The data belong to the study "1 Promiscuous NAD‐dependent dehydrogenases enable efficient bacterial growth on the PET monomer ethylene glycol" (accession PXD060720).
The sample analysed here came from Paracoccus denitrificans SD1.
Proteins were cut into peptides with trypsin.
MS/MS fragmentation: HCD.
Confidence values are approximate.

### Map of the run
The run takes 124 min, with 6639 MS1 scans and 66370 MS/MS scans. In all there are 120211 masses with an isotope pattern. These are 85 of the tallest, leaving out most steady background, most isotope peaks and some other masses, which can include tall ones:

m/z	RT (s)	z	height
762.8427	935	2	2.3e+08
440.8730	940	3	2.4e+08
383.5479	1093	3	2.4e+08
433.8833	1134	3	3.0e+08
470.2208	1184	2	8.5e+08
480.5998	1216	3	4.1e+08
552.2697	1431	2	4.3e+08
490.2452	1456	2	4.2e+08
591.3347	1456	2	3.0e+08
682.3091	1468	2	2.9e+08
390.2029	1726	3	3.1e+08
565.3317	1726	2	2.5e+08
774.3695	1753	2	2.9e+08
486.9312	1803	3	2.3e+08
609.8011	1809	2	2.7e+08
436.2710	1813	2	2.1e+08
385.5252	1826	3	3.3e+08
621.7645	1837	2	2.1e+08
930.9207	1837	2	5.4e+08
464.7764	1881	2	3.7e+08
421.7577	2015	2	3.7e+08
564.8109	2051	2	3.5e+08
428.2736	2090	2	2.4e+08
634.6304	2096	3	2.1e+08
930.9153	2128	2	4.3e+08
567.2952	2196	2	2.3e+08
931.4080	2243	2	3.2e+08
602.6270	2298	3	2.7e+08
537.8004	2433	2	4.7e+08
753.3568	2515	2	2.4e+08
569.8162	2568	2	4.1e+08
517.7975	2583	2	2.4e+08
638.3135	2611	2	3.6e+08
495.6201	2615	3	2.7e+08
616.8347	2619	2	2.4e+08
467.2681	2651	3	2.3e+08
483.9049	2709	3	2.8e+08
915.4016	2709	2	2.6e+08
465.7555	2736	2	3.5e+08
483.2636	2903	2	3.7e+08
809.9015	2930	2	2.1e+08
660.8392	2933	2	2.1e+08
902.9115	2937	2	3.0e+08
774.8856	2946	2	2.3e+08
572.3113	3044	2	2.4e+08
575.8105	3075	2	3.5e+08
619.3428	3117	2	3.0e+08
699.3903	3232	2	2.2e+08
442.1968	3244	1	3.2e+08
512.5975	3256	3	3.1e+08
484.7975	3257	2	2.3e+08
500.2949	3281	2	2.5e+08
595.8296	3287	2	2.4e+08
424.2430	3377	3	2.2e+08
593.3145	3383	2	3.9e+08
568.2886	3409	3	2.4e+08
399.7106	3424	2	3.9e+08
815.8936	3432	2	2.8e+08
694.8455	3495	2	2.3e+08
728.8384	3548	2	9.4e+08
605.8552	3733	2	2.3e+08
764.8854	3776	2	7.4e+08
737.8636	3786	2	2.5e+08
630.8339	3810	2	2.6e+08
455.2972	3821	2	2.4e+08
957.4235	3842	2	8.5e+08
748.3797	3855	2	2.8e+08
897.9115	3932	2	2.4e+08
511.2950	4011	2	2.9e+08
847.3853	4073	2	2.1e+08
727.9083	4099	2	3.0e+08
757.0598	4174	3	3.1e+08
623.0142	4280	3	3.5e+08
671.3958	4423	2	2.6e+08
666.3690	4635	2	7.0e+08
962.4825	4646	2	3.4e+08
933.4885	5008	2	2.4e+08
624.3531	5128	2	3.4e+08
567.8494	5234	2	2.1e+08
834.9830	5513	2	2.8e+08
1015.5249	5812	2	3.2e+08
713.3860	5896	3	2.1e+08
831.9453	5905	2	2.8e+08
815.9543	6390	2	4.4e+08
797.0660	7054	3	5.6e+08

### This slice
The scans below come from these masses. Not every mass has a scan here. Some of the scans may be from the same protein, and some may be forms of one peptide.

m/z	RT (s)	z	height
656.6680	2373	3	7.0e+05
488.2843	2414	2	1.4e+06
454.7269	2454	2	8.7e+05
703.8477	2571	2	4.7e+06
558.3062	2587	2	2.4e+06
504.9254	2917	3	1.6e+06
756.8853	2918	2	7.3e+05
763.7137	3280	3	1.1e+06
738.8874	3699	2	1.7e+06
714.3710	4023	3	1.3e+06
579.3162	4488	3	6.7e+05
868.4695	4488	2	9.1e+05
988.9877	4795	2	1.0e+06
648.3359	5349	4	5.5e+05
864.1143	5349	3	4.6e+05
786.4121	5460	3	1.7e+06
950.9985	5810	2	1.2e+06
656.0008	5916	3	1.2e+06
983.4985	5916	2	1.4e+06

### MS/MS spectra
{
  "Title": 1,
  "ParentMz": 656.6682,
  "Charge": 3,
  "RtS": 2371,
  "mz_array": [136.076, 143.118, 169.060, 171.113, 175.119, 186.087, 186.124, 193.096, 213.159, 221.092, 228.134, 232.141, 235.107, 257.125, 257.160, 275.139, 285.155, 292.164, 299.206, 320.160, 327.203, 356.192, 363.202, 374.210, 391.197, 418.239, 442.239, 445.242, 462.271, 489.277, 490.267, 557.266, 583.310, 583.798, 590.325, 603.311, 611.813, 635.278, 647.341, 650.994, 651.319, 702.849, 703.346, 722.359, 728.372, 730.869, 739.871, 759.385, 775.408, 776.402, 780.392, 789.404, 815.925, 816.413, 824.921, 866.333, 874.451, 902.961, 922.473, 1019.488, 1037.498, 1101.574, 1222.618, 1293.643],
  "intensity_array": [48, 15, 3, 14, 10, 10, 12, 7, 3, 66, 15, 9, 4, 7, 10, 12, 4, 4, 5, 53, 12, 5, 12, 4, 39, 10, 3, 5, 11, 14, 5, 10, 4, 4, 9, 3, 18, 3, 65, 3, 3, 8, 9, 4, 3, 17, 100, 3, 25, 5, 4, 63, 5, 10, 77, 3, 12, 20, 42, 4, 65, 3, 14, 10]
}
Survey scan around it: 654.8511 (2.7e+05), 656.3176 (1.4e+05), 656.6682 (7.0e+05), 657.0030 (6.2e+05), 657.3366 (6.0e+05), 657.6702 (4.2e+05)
Peak identities: none
Call: no confident match

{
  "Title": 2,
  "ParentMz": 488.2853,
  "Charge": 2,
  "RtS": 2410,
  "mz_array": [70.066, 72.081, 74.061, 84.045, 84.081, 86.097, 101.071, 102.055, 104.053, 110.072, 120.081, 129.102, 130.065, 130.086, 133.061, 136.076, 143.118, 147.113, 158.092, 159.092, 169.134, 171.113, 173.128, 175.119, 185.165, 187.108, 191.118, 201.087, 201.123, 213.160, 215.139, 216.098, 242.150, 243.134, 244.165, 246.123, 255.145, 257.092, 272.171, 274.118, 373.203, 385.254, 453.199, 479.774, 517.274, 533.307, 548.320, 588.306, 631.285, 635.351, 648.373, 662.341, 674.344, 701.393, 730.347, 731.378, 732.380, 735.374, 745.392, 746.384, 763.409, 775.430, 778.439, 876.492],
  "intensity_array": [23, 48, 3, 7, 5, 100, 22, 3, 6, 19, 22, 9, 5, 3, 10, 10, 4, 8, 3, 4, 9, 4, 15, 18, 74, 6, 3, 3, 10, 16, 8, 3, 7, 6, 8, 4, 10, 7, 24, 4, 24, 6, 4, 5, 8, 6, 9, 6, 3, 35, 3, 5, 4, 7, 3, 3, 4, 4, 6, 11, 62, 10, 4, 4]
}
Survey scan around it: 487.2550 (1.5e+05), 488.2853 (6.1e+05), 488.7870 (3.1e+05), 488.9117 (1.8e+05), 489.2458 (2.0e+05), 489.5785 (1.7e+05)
Peak identities:
175.119: y1
272.171: y2
385.254: y3
548.320: y4
635.351: y5
763.409: y6
876.492: y7
213.160: b2
158.092: y1-NH3
255.145: y2-NH3
745.392: y6-H2O
746.384: y6-NH3
373.203: y6-H2O++
185.165: a2
479.774: parent-NH3++
216.098: int QS
242.150: int IQ
70.066: imm P
72.081: imm V
84.045: imm Q-NH3
86.097: imm L/I
101.071: imm Q
136.076: imm Y
Call: VIQSYLPR
Estimated probability: 99%
Competing matches: none close
From: GatB/Yqey domain protein (Pden_2164, A1B412)

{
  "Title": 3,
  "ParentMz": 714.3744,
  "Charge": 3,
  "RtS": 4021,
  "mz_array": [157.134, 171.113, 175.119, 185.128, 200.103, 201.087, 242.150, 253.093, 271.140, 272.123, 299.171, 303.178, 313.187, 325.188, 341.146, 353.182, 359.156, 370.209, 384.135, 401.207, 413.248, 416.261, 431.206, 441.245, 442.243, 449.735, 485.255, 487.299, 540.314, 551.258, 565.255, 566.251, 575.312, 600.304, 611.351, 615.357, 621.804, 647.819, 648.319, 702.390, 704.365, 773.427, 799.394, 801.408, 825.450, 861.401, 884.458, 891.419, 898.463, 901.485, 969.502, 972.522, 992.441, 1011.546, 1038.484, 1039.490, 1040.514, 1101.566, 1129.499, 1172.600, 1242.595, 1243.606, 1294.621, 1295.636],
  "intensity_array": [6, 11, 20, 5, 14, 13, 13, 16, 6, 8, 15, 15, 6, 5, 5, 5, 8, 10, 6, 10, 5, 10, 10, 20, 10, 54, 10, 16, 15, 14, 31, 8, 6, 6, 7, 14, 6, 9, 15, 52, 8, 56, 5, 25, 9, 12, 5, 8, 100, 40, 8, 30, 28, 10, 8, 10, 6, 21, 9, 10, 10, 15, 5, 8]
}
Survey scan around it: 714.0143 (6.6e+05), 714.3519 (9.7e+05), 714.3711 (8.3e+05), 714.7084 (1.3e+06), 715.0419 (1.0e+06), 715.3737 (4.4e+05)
Peak identities:
175.119: y1
303.178: y2
416.261: y3
487.299: y4
615.357: y5
702.390: y6
773.427: y7
901.485: y8
972.522: y9
1101.566: y10
1172.600: y11
171.113: b2
299.171: b3
370.209: b4
441.245: b5
540.314: b6
611.351: b7
898.463: b10
969.502: b11
884.458: y8-NH3
442.243: y8-H2O++
353.182: b4-NH3
413.248: a5
157.134: int AL-CO
185.128: int AL
200.103: int AQ
201.087: int AE
242.150: int LQ
271.140: int AQA
272.123: int AEA
313.187: int QAL
359.156: int ASAE
Call: VAQAAVASAEAAEAQASQALQR
Estimated probability: 90%
Competing matches: none close
From: Efflux transporter, RND family, MFP subunit (Pden_2653, A1B5E6)
Probable co-eluting peptide: DHMHLNLMHLPPESLAER [z=3] - b2 253.093, b3 384.135, y5 575.312, y7 801.408, b7 861.401, b8 992.441, y9 1011.546, b9 1129.499, b10 1242.595

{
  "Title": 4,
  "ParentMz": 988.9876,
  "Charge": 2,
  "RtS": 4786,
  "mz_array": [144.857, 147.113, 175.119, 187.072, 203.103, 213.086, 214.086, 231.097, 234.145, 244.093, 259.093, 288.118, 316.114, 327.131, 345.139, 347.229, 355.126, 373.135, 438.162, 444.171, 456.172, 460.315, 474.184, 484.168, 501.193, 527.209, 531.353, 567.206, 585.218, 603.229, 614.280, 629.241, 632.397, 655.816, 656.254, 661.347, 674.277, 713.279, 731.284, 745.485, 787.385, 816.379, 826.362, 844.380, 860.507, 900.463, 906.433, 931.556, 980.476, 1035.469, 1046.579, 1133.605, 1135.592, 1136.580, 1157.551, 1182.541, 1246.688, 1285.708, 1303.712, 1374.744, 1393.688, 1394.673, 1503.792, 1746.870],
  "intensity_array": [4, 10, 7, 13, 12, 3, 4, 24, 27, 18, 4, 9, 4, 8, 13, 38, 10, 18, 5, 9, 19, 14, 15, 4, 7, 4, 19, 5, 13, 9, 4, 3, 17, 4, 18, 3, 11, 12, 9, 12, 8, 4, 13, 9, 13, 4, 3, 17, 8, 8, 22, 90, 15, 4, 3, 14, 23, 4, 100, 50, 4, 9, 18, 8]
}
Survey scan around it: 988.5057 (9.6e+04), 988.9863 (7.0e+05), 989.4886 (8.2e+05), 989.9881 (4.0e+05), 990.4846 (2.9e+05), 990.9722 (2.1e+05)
Peak identities:
147.113: y1
234.145: y2
347.229: y3
460.315: y4
531.353: y5
632.397: y6
745.485: y7
860.507: y8
931.556: y9
1046.579: y10
1133.605: y11
1246.688: y12
1303.712: y13
1374.744: y14
1503.792: y15
1746.870: y18
231.097: b2
288.118: b3
345.139: b4
474.184: b5
603.229: b6
731.284: b8
844.380: b9
1285.708: y13-H2O
213.086: b2-H2O
327.131: b4-H2O
456.172: b5-H2O
585.218: b6-H2O
656.254: b7-H2O
713.279: b8-H2O
826.362: b9-H2O
203.103: a2
816.379: a9
980.476: parent-NH3++
187.072: int EG
244.093: int EGG
259.093: int EE
316.114: int GEE
373.135: int EGGE
Call: TEGGEEAGLSDADLTAILSK
Estimated probability: 99%
Competing matches: none close
From: GatB/Yqey domain protein (Pden_2164, A1B412)

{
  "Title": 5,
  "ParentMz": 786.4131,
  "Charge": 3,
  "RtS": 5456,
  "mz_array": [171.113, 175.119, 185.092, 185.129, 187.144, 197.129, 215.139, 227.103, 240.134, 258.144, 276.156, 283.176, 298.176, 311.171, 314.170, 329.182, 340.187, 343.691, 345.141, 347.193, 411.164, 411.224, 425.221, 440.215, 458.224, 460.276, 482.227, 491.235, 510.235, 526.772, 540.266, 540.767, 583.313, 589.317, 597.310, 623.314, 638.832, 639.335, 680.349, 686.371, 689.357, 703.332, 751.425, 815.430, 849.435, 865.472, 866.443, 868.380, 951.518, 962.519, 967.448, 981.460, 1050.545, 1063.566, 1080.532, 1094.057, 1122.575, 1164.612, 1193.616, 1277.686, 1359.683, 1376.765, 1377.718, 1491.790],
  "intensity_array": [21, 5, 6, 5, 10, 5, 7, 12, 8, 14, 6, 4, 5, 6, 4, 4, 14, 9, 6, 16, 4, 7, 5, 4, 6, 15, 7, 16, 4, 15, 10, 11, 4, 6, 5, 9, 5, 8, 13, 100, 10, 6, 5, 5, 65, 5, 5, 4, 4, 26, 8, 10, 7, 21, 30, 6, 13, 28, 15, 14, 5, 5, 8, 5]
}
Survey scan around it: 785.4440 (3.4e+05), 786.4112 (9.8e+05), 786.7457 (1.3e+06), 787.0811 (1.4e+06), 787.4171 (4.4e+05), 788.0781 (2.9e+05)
Peak identities:
276.156: y2
347.193: y3
460.276: y4
589.317: y5
686.371: y6
343.691: y6++
849.435: y7
425.221: y7++
962.519: y8
1063.566: y9
1164.612: y10
1277.686: y11
1376.765: y12
1491.790: y13
1050.545: y19++
1094.057: y20++
1122.575: y21++
171.113: b2
258.144: b3
329.182: b4
458.224: b5
866.443: b9
981.460: b10
491.235: b10++
1080.532: b11
540.767: b11++
1193.616: b12
597.310: b12++
240.134: b3-H2O
311.171: b4-H2O
440.215: b5-H2O
482.227: b10-H2O++
638.832: b13-H2O++
689.357: b14-H2O++
185.129: int LA
187.144: int LT-CO
197.129: int LT-H2O
215.139: int LT
227.103: int PE
314.170: int AEI
340.187: int PEL
345.141: int GSAE
411.164: int SAHD
411.224: int PELA
540.266: int PELAE
Call: IGSAEISAHDVLTTLYPELAEK
Estimated probability: 99%
Competing matches: none close
From: GTP pyrophosphokinase rsh (Pden_1400, A1B1V7)

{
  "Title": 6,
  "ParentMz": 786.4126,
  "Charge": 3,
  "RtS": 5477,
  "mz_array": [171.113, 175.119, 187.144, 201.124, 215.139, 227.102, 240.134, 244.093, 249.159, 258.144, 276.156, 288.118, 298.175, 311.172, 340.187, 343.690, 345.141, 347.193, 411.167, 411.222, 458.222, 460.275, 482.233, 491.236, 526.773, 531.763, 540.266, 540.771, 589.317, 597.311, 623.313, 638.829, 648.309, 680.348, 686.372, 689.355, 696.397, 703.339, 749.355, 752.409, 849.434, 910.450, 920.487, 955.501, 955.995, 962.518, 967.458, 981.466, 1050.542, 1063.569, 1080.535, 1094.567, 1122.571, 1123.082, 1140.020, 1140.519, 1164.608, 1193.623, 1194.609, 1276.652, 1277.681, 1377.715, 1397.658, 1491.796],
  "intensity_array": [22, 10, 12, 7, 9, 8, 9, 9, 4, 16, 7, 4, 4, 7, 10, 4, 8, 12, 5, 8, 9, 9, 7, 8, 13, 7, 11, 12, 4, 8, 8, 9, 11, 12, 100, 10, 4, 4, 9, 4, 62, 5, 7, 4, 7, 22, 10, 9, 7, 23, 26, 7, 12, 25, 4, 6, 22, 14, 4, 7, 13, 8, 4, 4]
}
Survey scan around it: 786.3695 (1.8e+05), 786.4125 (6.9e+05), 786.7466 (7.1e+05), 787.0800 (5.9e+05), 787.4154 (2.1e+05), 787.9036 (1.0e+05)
The same precursor as scan 5 and at about the same time. Shared peaks include that scan's y6++, y7, y8, y9, y10, y13, y19++ and y21++.
Peak identities:
276.156: y2
347.193: y3
460.275: y4
589.317: y5
686.372: y6
343.690: y6++
849.434: y7
962.518: y8
1063.569: y9
1164.608: y10
1491.796: y13
1050.542: y19++
1122.571: y21++
171.113: b2
258.144: b3
458.222: b5
981.466: b10
491.236: b10++
1080.535: b11
540.771: b11++
1193.623: b12
597.311: b12++
240.134: b3-H2O
311.172: b4-H2O
482.233: b10-H2O++
531.763: b11-H2O++
1276.652: b13-H2O
638.829: b13-H2O++
1377.715: b14-H2O
689.355: b14-H2O++
187.144: int LT-CO
201.124: int IS
215.139: int LT
227.102: int PE
288.118: int SAE
340.187: int PEL
345.141: int GSAE
411.222: int PELA
540.266: int PELAE
1123.082: y21++ 13C
Call: IGSAEISAHDVLTTLYPELAEK
Estimated probability: 99%
Competing matches: none close
From: GTP pyrophosphokinase rsh (Pden_1400, A1B1V7)

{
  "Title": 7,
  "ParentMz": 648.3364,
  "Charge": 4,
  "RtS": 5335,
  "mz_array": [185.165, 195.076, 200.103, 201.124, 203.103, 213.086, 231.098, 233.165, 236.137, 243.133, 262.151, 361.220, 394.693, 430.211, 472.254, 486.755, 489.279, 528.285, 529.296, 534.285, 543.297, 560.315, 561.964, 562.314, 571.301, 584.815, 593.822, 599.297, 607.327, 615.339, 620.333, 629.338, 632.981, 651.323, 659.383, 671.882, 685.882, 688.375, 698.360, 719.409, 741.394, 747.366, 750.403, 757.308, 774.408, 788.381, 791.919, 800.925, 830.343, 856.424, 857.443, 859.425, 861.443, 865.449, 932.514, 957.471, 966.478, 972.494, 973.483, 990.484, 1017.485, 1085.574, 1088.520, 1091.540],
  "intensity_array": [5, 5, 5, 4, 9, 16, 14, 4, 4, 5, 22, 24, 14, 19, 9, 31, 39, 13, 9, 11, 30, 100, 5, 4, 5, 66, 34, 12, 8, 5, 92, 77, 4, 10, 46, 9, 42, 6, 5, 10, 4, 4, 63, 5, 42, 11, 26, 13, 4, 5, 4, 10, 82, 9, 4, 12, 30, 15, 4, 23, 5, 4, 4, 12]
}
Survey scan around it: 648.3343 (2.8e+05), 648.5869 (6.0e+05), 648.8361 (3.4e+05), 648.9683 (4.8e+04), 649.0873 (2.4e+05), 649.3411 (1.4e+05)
Peak identities:
262.151: y2
361.220: y3
489.279: y4
560.315: y5
659.383: y6
774.408: y7
861.443: y8
990.484: y9
1091.540: y10
651.323: b5
788.381: b6
394.693: b6++
859.425: b7
430.211: b7++
972.494: b8
486.755: b8++
1085.574: b9
543.297: b9++
593.822: b10++
629.338: b11++
685.882: b12++
750.403: b13++
800.925: b14++
534.285: b14+++
865.449: b15++
966.478: b17++
472.254: y4-NH3
236.137: y4-H2O++
584.815: b10-H2O++
620.333: b11-H2O++
741.394: b13-H2O++
791.919: b14-H2O++
957.471: b17-H2O++
200.103: int AQ
203.103: int ET-CO
213.086: int ET-H2O
231.098: int ET
243.133: int LE
Call: DREHLHALLTALETESDVAQVSR
Estimated probability: 99%
Competing matches: none close
From: GTP pyrophosphokinase rsh (Pden_1400, A1B1V7)

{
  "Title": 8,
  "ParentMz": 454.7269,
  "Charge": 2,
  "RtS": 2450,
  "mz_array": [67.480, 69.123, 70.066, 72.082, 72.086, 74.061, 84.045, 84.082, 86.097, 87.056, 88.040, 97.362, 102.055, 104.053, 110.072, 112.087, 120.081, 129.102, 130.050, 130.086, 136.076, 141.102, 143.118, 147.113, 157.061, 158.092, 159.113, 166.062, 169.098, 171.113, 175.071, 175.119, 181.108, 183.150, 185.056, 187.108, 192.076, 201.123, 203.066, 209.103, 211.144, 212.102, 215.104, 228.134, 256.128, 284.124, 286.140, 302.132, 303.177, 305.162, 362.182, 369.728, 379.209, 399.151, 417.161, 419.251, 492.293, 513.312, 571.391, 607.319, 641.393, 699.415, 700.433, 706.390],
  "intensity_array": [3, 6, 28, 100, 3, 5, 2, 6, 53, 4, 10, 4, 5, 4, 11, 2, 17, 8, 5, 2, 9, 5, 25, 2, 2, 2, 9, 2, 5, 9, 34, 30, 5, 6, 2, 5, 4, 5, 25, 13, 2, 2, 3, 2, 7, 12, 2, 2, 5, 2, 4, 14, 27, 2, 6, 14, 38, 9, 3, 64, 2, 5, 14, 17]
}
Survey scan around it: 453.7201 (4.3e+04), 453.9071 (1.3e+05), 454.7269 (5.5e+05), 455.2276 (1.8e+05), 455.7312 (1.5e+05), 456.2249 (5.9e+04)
Peak identities:
175.119: y1
379.209: y3
492.293: y4
607.319: y5
706.390: y6
203.066: b2
302.132: b3
417.161: b4
158.092: y1-NH3
305.162: y2-NH3
362.182: y3-NH3
185.056: b2-H2O
284.124: b3-H2O
399.151: b4-H2O
88.040: a1
175.071: a2
143.118: int IG-CO
159.113: int SV-CO
169.098: int SV-H2O
171.113: int IG
187.108: int SV
215.104: int VD
286.140: int DIG
72.082: imm V
86.097: imm L/I
112.087: imm R-NH3
120.081: imm F
Call: DSVDIGFR
Estimated probability: 99%
Competing matches: none close
From: Efflux transporter, RND family, MFP subunit (Pden_2653, A1B5E6)

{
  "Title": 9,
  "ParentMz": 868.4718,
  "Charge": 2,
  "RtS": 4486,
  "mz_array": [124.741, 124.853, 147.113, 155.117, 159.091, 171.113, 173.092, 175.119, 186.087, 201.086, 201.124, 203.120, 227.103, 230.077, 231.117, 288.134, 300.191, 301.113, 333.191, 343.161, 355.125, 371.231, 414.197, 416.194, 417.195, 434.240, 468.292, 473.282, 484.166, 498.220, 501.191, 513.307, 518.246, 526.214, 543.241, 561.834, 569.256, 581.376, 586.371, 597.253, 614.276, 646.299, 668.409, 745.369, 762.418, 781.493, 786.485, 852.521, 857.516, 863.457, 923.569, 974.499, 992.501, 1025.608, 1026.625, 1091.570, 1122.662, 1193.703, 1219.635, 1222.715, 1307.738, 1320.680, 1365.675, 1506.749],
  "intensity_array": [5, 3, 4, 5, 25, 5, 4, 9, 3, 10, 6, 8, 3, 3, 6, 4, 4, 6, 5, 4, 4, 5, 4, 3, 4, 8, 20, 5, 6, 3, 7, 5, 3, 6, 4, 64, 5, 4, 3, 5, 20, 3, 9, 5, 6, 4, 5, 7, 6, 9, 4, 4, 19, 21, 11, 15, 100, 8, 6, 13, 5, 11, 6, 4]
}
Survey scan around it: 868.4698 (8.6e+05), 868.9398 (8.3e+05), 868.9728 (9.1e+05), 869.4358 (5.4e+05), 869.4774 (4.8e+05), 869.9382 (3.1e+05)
Peak identities:
175.119: y1
473.282: y5
586.371: y6
786.485: y8
857.516: y9
1025.608: y11
513.307: y11++
1122.662: y12
561.834: y12++
1193.703: y13
1307.738: y14
201.086: b2
543.241: b5
614.276: b6
1320.680: b14
526.214: b5-NH3
597.253: b6-NH3
173.092: a2
171.113: int LG
186.087: int NA
201.124: int SL
230.077: int DN
301.113: int DNA
343.161: int IDN
371.231: int SLLG
414.197: int IDNA
Call: AEIDNAPPAASLLGAAVR
Estimated probability: 99%
Competing matches: none close
From: Efflux transporter, RND family, MFP subunit (Pden_2653, A1B5E6)
Probable co-eluting peptide: VMWTQVETGSAITWK [z=2] - y1 147.113, b2 231.117, y2 333.191, b3 417.195, y3 434.240, b4 518.246, b5 646.299, b6 745.369, y7 762.418, y8 863.457, y9 992.501, y10 1091.570, y11 1219.635, y13 1506.749

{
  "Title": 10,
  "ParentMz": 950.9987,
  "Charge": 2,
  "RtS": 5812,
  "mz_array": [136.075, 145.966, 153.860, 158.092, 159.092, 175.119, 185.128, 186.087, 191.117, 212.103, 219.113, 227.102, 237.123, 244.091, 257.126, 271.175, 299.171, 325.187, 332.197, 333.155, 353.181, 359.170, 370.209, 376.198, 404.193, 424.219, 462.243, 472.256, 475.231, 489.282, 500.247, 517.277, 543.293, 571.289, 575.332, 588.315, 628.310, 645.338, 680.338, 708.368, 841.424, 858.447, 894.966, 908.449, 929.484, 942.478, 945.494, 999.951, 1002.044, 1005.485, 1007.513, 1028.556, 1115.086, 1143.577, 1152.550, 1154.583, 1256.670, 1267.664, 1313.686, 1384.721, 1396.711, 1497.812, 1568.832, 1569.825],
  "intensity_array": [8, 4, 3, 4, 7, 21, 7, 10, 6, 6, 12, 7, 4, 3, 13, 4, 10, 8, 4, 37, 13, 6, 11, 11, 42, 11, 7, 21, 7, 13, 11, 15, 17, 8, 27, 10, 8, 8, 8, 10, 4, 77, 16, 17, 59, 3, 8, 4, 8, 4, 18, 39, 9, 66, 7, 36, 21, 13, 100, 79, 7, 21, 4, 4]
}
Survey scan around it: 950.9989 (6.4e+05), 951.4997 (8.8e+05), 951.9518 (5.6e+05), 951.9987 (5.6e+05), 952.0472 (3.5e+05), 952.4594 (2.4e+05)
Peak identities:
175.119: y1
462.243: y3
575.332: y4
858.447: y7
929.484: y8
1028.556: y9
1143.577: y10
1256.670: y11
1313.686: y12
1384.721: y13
1497.812: y14
1568.832: y15
219.113: b2
333.155: b3
404.193: b4
517.277: b5
588.315: b6
645.338: b7
158.092: y1-NH3
841.424: y7-NH3
500.247: b5-NH3
571.289: b6-NH3
628.310: b7-NH3
191.117: a2
376.198: a4
489.282: a5
942.478: parent-NH3++
185.128: int AL
186.087: int AN
257.126: int ANA
299.171: int NAL
370.209: int ANAL
159.092: imm W
1569.825: y15 13C
Call: FANALAGLDVAPADLTWR
Estimated probability: 99%
Competing matches: none close
From: L-threonine aldolase (Pden_3664, A1B887)

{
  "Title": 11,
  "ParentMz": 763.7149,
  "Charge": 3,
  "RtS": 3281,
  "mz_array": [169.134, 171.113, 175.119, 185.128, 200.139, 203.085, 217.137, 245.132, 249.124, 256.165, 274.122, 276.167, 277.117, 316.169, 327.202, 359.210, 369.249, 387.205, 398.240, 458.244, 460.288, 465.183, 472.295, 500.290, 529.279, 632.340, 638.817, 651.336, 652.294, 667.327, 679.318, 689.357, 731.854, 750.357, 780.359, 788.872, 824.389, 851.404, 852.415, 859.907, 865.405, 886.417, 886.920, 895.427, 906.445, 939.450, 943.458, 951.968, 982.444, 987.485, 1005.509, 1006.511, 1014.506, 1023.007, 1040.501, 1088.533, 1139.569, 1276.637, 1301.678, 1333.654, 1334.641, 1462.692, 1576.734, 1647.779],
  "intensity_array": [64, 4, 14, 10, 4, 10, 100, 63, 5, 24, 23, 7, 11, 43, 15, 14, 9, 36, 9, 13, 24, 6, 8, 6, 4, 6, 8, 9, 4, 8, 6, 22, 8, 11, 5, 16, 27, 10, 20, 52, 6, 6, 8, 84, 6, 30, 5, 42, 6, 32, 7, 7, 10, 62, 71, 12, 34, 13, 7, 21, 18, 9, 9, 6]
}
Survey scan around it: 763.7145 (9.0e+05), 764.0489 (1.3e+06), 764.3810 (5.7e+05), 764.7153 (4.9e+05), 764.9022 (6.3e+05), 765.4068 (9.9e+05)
Peak identities:
175.119: y1
276.167: y2
460.288: y4
632.340: y6
689.357: y7
852.415: y8
939.450: y9
1040.501: y10
1139.569: y11
1276.637: y12
638.817: y12++
1333.654: y13
667.327: y13++
1462.692: y14
731.854: y14++
1576.734: y15
788.872: y15++
1647.779: y16
824.389: y16++
859.907: y17++
895.427: y18++
951.968: y19++
987.485: y20++
1023.007: y21++
1088.533: y22++
245.132: b2
316.169: b3
387.205: b4
500.290: b5
780.359: y15-NH3++
886.417: y18-H2O++
886.920: y18-NH3++
943.458: y19-NH3++
217.137: a2
359.210: a4
472.295: a5
185.128: int AL
203.085: int MA
256.165: int AAL
274.122: int MAA
327.202: int AALA
Call: IMAALAAANEGHVTSYGGDAITR
Estimated probability: 99%
Competing matches: none close
From: L-threonine aldolase (Pden_3664, A1B887)

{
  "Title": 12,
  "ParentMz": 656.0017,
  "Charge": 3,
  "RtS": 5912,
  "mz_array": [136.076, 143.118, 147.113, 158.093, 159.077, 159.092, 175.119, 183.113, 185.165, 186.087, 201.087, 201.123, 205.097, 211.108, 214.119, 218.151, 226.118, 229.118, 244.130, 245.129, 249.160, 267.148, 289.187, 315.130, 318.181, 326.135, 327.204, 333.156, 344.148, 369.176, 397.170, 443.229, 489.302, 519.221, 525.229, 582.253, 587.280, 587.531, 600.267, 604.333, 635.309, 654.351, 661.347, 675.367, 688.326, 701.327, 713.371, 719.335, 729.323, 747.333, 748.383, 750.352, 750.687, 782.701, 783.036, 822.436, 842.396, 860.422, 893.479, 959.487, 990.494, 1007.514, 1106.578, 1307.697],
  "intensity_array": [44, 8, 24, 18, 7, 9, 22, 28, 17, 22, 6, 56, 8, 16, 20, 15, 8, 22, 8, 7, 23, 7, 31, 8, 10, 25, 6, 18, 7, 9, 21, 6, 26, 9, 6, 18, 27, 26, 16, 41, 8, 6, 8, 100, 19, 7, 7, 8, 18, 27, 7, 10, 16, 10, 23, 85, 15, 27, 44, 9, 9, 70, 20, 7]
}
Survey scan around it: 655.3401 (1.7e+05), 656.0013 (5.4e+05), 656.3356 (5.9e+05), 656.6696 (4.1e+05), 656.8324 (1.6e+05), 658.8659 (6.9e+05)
Peak identities:
147.113: y1
218.151: y2
289.187: y3
489.302: y5
604.333: y6
675.367: y7
822.436: y8
893.479: y9
1007.514: y10
1106.578: y11
229.118: b2
344.148: b3
600.267: b6
747.333: b7
860.422: b8
959.487: b9
990.494: y10-NH3
211.108: b2-H2O
326.135: b3-H2O
397.170: b4-H2O
525.229: b5-H2O
582.253: b6-H2O
729.323: b7-H2O
842.396: b8-H2O
201.123: a2
719.335: a7
158.093: int QG-CO
186.087: int QG
205.097: int GF
214.119: int VN
315.130: int DAQ
318.181: int GFL
327.204: int LVN
333.156: int QGF
Call: EVDAQGFLVNAFADTVAAK
Estimated probability: 99%
Competing matches: none close
From: cytochrome-c oxidase (Pden_1848, A1B351)

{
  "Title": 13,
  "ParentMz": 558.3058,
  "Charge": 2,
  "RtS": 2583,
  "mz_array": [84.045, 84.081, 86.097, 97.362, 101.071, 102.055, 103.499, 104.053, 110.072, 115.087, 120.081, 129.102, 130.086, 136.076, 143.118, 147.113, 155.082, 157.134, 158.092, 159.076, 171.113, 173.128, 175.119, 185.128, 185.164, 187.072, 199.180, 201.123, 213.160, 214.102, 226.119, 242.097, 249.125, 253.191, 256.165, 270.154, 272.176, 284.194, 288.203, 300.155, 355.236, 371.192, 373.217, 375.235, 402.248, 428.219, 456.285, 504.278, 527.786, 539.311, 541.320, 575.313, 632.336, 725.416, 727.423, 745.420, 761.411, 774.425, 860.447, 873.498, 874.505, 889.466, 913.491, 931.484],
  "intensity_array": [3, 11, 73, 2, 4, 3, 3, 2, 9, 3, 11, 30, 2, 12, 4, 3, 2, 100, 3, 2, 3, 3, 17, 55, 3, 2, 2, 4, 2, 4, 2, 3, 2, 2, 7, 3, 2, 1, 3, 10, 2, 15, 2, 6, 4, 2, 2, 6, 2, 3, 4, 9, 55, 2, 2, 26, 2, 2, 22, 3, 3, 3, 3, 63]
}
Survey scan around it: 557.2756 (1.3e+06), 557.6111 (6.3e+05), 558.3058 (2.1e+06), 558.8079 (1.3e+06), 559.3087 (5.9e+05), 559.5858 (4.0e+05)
Peak identities:
175.119: y1
288.203: y2
375.235: y3
504.278: y4
575.313: y5
632.336: y6
745.420: y7
373.217: y7++
860.447: y8
931.484: y9
185.128: b2
256.165: b3
371.192: b4
158.092: y1-NH3
157.134: a2
143.118: int LG-CO
159.076: int AD-CO
171.113: int LG
173.128: int SI-CO
187.072: int AD
201.123: int SI
300.155: int IAD
84.045: imm E-H2O
86.097: imm L/I
102.055: imm E
Call: AIADLGAESIR
Estimated probability: 99%
Competing matches: none close
From: GatB/Yqey domain protein (Pden_2164, A1B412)

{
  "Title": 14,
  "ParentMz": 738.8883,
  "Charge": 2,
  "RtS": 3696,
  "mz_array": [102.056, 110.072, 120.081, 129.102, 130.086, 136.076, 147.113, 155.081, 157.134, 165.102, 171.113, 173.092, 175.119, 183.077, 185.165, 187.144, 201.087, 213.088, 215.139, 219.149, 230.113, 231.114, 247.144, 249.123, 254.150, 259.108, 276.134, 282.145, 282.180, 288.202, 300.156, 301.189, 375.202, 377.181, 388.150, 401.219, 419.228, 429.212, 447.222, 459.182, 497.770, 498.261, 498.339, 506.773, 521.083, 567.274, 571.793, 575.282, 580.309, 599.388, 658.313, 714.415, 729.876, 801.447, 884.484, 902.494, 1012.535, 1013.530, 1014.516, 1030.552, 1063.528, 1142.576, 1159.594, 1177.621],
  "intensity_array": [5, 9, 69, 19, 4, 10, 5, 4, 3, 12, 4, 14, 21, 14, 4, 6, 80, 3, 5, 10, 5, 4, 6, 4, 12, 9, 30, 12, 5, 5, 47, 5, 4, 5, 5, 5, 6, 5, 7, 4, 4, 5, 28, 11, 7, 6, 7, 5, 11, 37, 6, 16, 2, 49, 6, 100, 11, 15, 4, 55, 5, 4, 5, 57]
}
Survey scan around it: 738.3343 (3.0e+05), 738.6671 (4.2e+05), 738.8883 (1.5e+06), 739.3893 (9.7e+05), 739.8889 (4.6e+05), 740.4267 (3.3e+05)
Peak identities:
175.119: y1
288.202: y2
498.339: y4
599.388: y5
714.415: y6
801.447: y7
902.494: y8
1030.552: y9
1177.621: y10
201.087: b2
300.156: b3
447.222: b4
575.282: b5
884.484: y8-H2O
1012.535: y9-H2O
1013.530: y9-NH3
506.773: y9-H2O++
580.309: y10-H2O++
183.077: b2-H2O
282.145: b3-H2O
429.212: b4-H2O
658.313: b6-H2O
102.056: a1
173.092: a2
419.228: a4
729.876: parent-H2O++
171.113: int AV
219.149: int VF-CO
230.113: int QT
247.144: int VF
276.134: int FQ
375.202: int VFQ
377.181: int FQT
120.081: imm F
Call: EAVFQTSDTPLLR
Estimated probability: 99%
Competing matches: none close
From: Efflux transporter, RND family, MFP subunit (Pden_2653, A1B5E6)

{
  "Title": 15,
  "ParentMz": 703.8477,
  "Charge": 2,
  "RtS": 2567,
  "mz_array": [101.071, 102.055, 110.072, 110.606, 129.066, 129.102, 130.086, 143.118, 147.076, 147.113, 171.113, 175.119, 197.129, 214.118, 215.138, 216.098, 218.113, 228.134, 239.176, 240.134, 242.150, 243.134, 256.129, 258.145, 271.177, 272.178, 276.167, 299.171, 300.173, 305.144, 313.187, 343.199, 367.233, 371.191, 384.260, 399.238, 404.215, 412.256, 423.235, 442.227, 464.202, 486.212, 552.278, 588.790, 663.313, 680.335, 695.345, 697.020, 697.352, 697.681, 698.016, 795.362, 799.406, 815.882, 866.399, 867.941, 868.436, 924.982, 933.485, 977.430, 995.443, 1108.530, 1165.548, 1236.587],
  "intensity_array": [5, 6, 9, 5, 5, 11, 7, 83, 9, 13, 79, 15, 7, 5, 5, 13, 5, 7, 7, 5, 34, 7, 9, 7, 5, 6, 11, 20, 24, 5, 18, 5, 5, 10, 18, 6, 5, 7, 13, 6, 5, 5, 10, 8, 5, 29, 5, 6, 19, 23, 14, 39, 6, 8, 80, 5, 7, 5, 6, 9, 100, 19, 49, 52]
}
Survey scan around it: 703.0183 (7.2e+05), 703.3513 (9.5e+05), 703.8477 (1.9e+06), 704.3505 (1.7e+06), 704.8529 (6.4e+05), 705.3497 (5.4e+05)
Peak identities:
175.119: y1
276.167: y2
423.235: y3
552.278: y4
680.335: y5
795.362: y6
866.399: y7
995.443: y8
1108.530: y9
1165.548: y10
1236.587: y11
171.113: b2
242.150: b3
299.171: b4
412.256: b5
663.313: y5-NH3
977.430: y8-H2O
143.118: a2
271.177: a4
384.260: a5
129.066: int AG
215.138: int LE-CO
228.134: int VAG
243.134: int LE
371.191: int AGLE
101.071: imm Q
102.055: imm E
Call: AVAGLEADQEFTR
Estimated probability: 99%
Competing matches: none close
From: GTP pyrophosphokinase rsh (Pden_1400, A1B1V7)

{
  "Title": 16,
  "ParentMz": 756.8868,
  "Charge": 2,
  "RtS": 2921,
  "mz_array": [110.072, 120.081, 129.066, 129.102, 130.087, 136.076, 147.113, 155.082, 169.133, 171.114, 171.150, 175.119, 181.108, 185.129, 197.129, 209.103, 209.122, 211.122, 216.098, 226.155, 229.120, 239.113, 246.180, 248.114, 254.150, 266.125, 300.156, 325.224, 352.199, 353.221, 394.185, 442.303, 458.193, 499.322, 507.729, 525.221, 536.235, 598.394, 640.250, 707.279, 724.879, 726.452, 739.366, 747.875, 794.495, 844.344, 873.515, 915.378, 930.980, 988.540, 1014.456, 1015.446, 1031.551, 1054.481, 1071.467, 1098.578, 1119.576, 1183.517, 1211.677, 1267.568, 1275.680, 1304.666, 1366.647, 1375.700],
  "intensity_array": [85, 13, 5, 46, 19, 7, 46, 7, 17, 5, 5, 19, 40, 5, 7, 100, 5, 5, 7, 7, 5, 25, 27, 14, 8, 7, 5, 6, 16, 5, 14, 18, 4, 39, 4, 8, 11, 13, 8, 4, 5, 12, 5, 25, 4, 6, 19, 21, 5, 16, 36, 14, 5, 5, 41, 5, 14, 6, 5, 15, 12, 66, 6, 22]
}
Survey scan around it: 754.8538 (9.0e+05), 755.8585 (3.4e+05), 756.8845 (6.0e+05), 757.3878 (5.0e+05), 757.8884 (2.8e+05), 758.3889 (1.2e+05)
Peak identities:
147.113: y1
246.180: y2
442.303: y4
499.322: y5
598.394: y6
726.452: y8
873.515: y9
988.540: y10
1119.576: y11
1304.666: y13
1375.700: y14
209.103: b2
266.125: b3
394.185: b4
525.221: b5
640.250: b6
844.344: b8
915.378: b9
458.193: b9++
1014.456: b10
507.729: b10++
1071.467: b11
536.235: b11++
1267.568: b13
1366.647: b14
129.102: y1-H2O
130.087: y1-NH3
248.114: b3-H2O
181.108: a2
747.875: parent-H2O++
129.066: int AG
155.082: int GP
169.133: int PV-CO
171.114: int AV
197.129: int PV
254.150: int VGP
353.221: int VGPV
110.072: imm H
120.081: imm F
Call: HAGQMDFGAVGPVVK
Estimated probability: 99%
Competing matches: none close
From: GatB/Yqey domain protein (Pden_2164, A1B412)

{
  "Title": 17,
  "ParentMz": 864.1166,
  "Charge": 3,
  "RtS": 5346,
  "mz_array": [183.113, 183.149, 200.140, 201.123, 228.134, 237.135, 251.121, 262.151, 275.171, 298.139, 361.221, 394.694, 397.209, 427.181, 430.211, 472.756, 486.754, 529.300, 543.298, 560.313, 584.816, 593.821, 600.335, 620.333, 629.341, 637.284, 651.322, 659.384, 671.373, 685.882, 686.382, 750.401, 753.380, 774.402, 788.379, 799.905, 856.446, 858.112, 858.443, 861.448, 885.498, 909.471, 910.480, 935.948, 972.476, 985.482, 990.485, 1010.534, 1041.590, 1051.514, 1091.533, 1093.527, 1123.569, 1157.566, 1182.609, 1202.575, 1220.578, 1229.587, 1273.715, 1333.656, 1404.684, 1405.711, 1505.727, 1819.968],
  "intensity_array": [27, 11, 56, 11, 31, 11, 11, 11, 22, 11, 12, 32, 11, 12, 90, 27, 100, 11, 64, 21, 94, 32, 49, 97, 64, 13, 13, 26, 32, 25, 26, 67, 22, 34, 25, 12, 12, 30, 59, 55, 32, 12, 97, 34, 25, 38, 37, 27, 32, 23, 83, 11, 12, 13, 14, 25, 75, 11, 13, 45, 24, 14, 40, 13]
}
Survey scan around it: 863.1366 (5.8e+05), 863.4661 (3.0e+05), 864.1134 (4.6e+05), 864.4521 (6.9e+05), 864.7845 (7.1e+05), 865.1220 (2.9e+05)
The same neutral mass as scan 7, at another charge and at about the same time. Recurring here: that scan's y2, y3, y5, y6, y7, y8, y9 and y10.
Peak identities:
262.151: y2
361.221: y3
560.313: y5
659.384: y6
774.402: y7
861.448: y8
990.485: y9
1091.533: y10
1220.578: y11
1333.656: y12
1404.684: y13
1505.727: y14
753.380: y14++
651.322: b5
788.379: b6
394.694: b6++
430.211: b7++
486.754: b8++
543.298: b9++
593.821: b10++
629.341: b11++
685.882: b12++
750.401: b13++
972.476: y9-H2O
1202.575: y11-H2O
584.816: b10-H2O++
620.333: b11-H2O++
856.446: b15-H2O++
858.112: parent-H2O+++
858.443: parent-NH3+++
200.140: int QV-CO
228.134: int QV
686.382: b12++ 13C
Call: DREHLHALLTALETESDVAQVSR
Estimated probability: 90%
Competing matches: none close
From: GTP pyrophosphokinase rsh (Pden_1400, A1B1V7)

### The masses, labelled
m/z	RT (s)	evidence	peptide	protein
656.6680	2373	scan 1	no label	-
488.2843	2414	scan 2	VIQSYLPR	GatB/Yqey domain protein (A1B412)
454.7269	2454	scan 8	DSVDIGFR	Efflux transporter, RND family, MFP subunit (A1B5E6)
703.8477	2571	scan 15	AVAGLEADQEFTR	GTP pyrophosphokinase rsh (A1B1V7)
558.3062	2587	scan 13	AIADLGAESIR	GatB/Yqey domain protein (A1B412)
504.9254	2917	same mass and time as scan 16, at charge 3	HAGQMDFGAVGPVVK	GatB/Yqey domain protein (A1B412)
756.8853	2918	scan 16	HAGQMDFGAVGPVVK	GatB/Yqey domain protein (A1B412)
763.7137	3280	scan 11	IMAALAAANEGHVTSYGGDAITR	L-threonine aldolase (A1B887)
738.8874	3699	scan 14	EAVFQTSDTPLLR	Efflux transporter, RND family, MFP subunit (A1B5E6)
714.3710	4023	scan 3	VAQAAVASAEAAEAQASQALQR	Efflux transporter, RND family, MFP subunit (A1B5E6)
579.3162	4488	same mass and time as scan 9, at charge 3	AEIDNAPPAASLLGAAVR	Efflux transporter, RND family, MFP subunit (A1B5E6)
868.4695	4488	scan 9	AEIDNAPPAASLLGAAVR	Efflux transporter, RND family, MFP subunit (A1B5E6)
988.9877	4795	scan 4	TEGGEEAGLSDADLTAILSK	GatB/Yqey domain protein (A1B412)
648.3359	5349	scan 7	DREHLHALLTALETESDVAQVSR	GTP pyrophosphokinase rsh (A1B1V7)
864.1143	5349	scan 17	DREHLHALLTALETESDVAQVSR	GTP pyrophosphokinase rsh (A1B1V7)
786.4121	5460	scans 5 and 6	IGSAEISAHDVLTTLYPELAEK	GTP pyrophosphokinase rsh (A1B1V7)
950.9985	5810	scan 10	FANALAGLDVAPADLTWR	L-threonine aldolase (A1B887)
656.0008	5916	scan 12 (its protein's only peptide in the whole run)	EVDAQGFLVNAFADTVAAK	cytochrome-c oxidase (A1B351) (rests on one peptide)
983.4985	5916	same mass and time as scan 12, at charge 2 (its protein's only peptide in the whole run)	EVDAQGFLVNAFADTVAAK	cytochrome-c oxidase (A1B351) (rests on one peptide)

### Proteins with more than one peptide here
- Scans 2, 4, 13 and 16: 4 peptides of GatB/Yqey domain protein (Pden_2164, A1B412). These scans cover residues 42-61, 91-98, 112-122 and 135-149 of its 154 residues.
- Scans 3, 8, 9 and 14: 4 peptides of Efflux transporter, RND family, MFP subunit (Pden_2653, A1B5E6). These scans cover residues 87-94, 130-151, 234-246 and 287-304 of its 391 residues.
- Scans 5, 6, 7, 15 and 17: 3 peptides of GTP pyrophosphokinase rsh (Pden_1400, A1B1V7). These scans cover residues 524-545, 554-566 and 674-696 of its 705 residues.
- Scans 10 and 11: 2 peptides of L-threonine aldolase (Pden_3664, A1B887). These scans cover residues 15-37 and 176-193 of its 347 residues.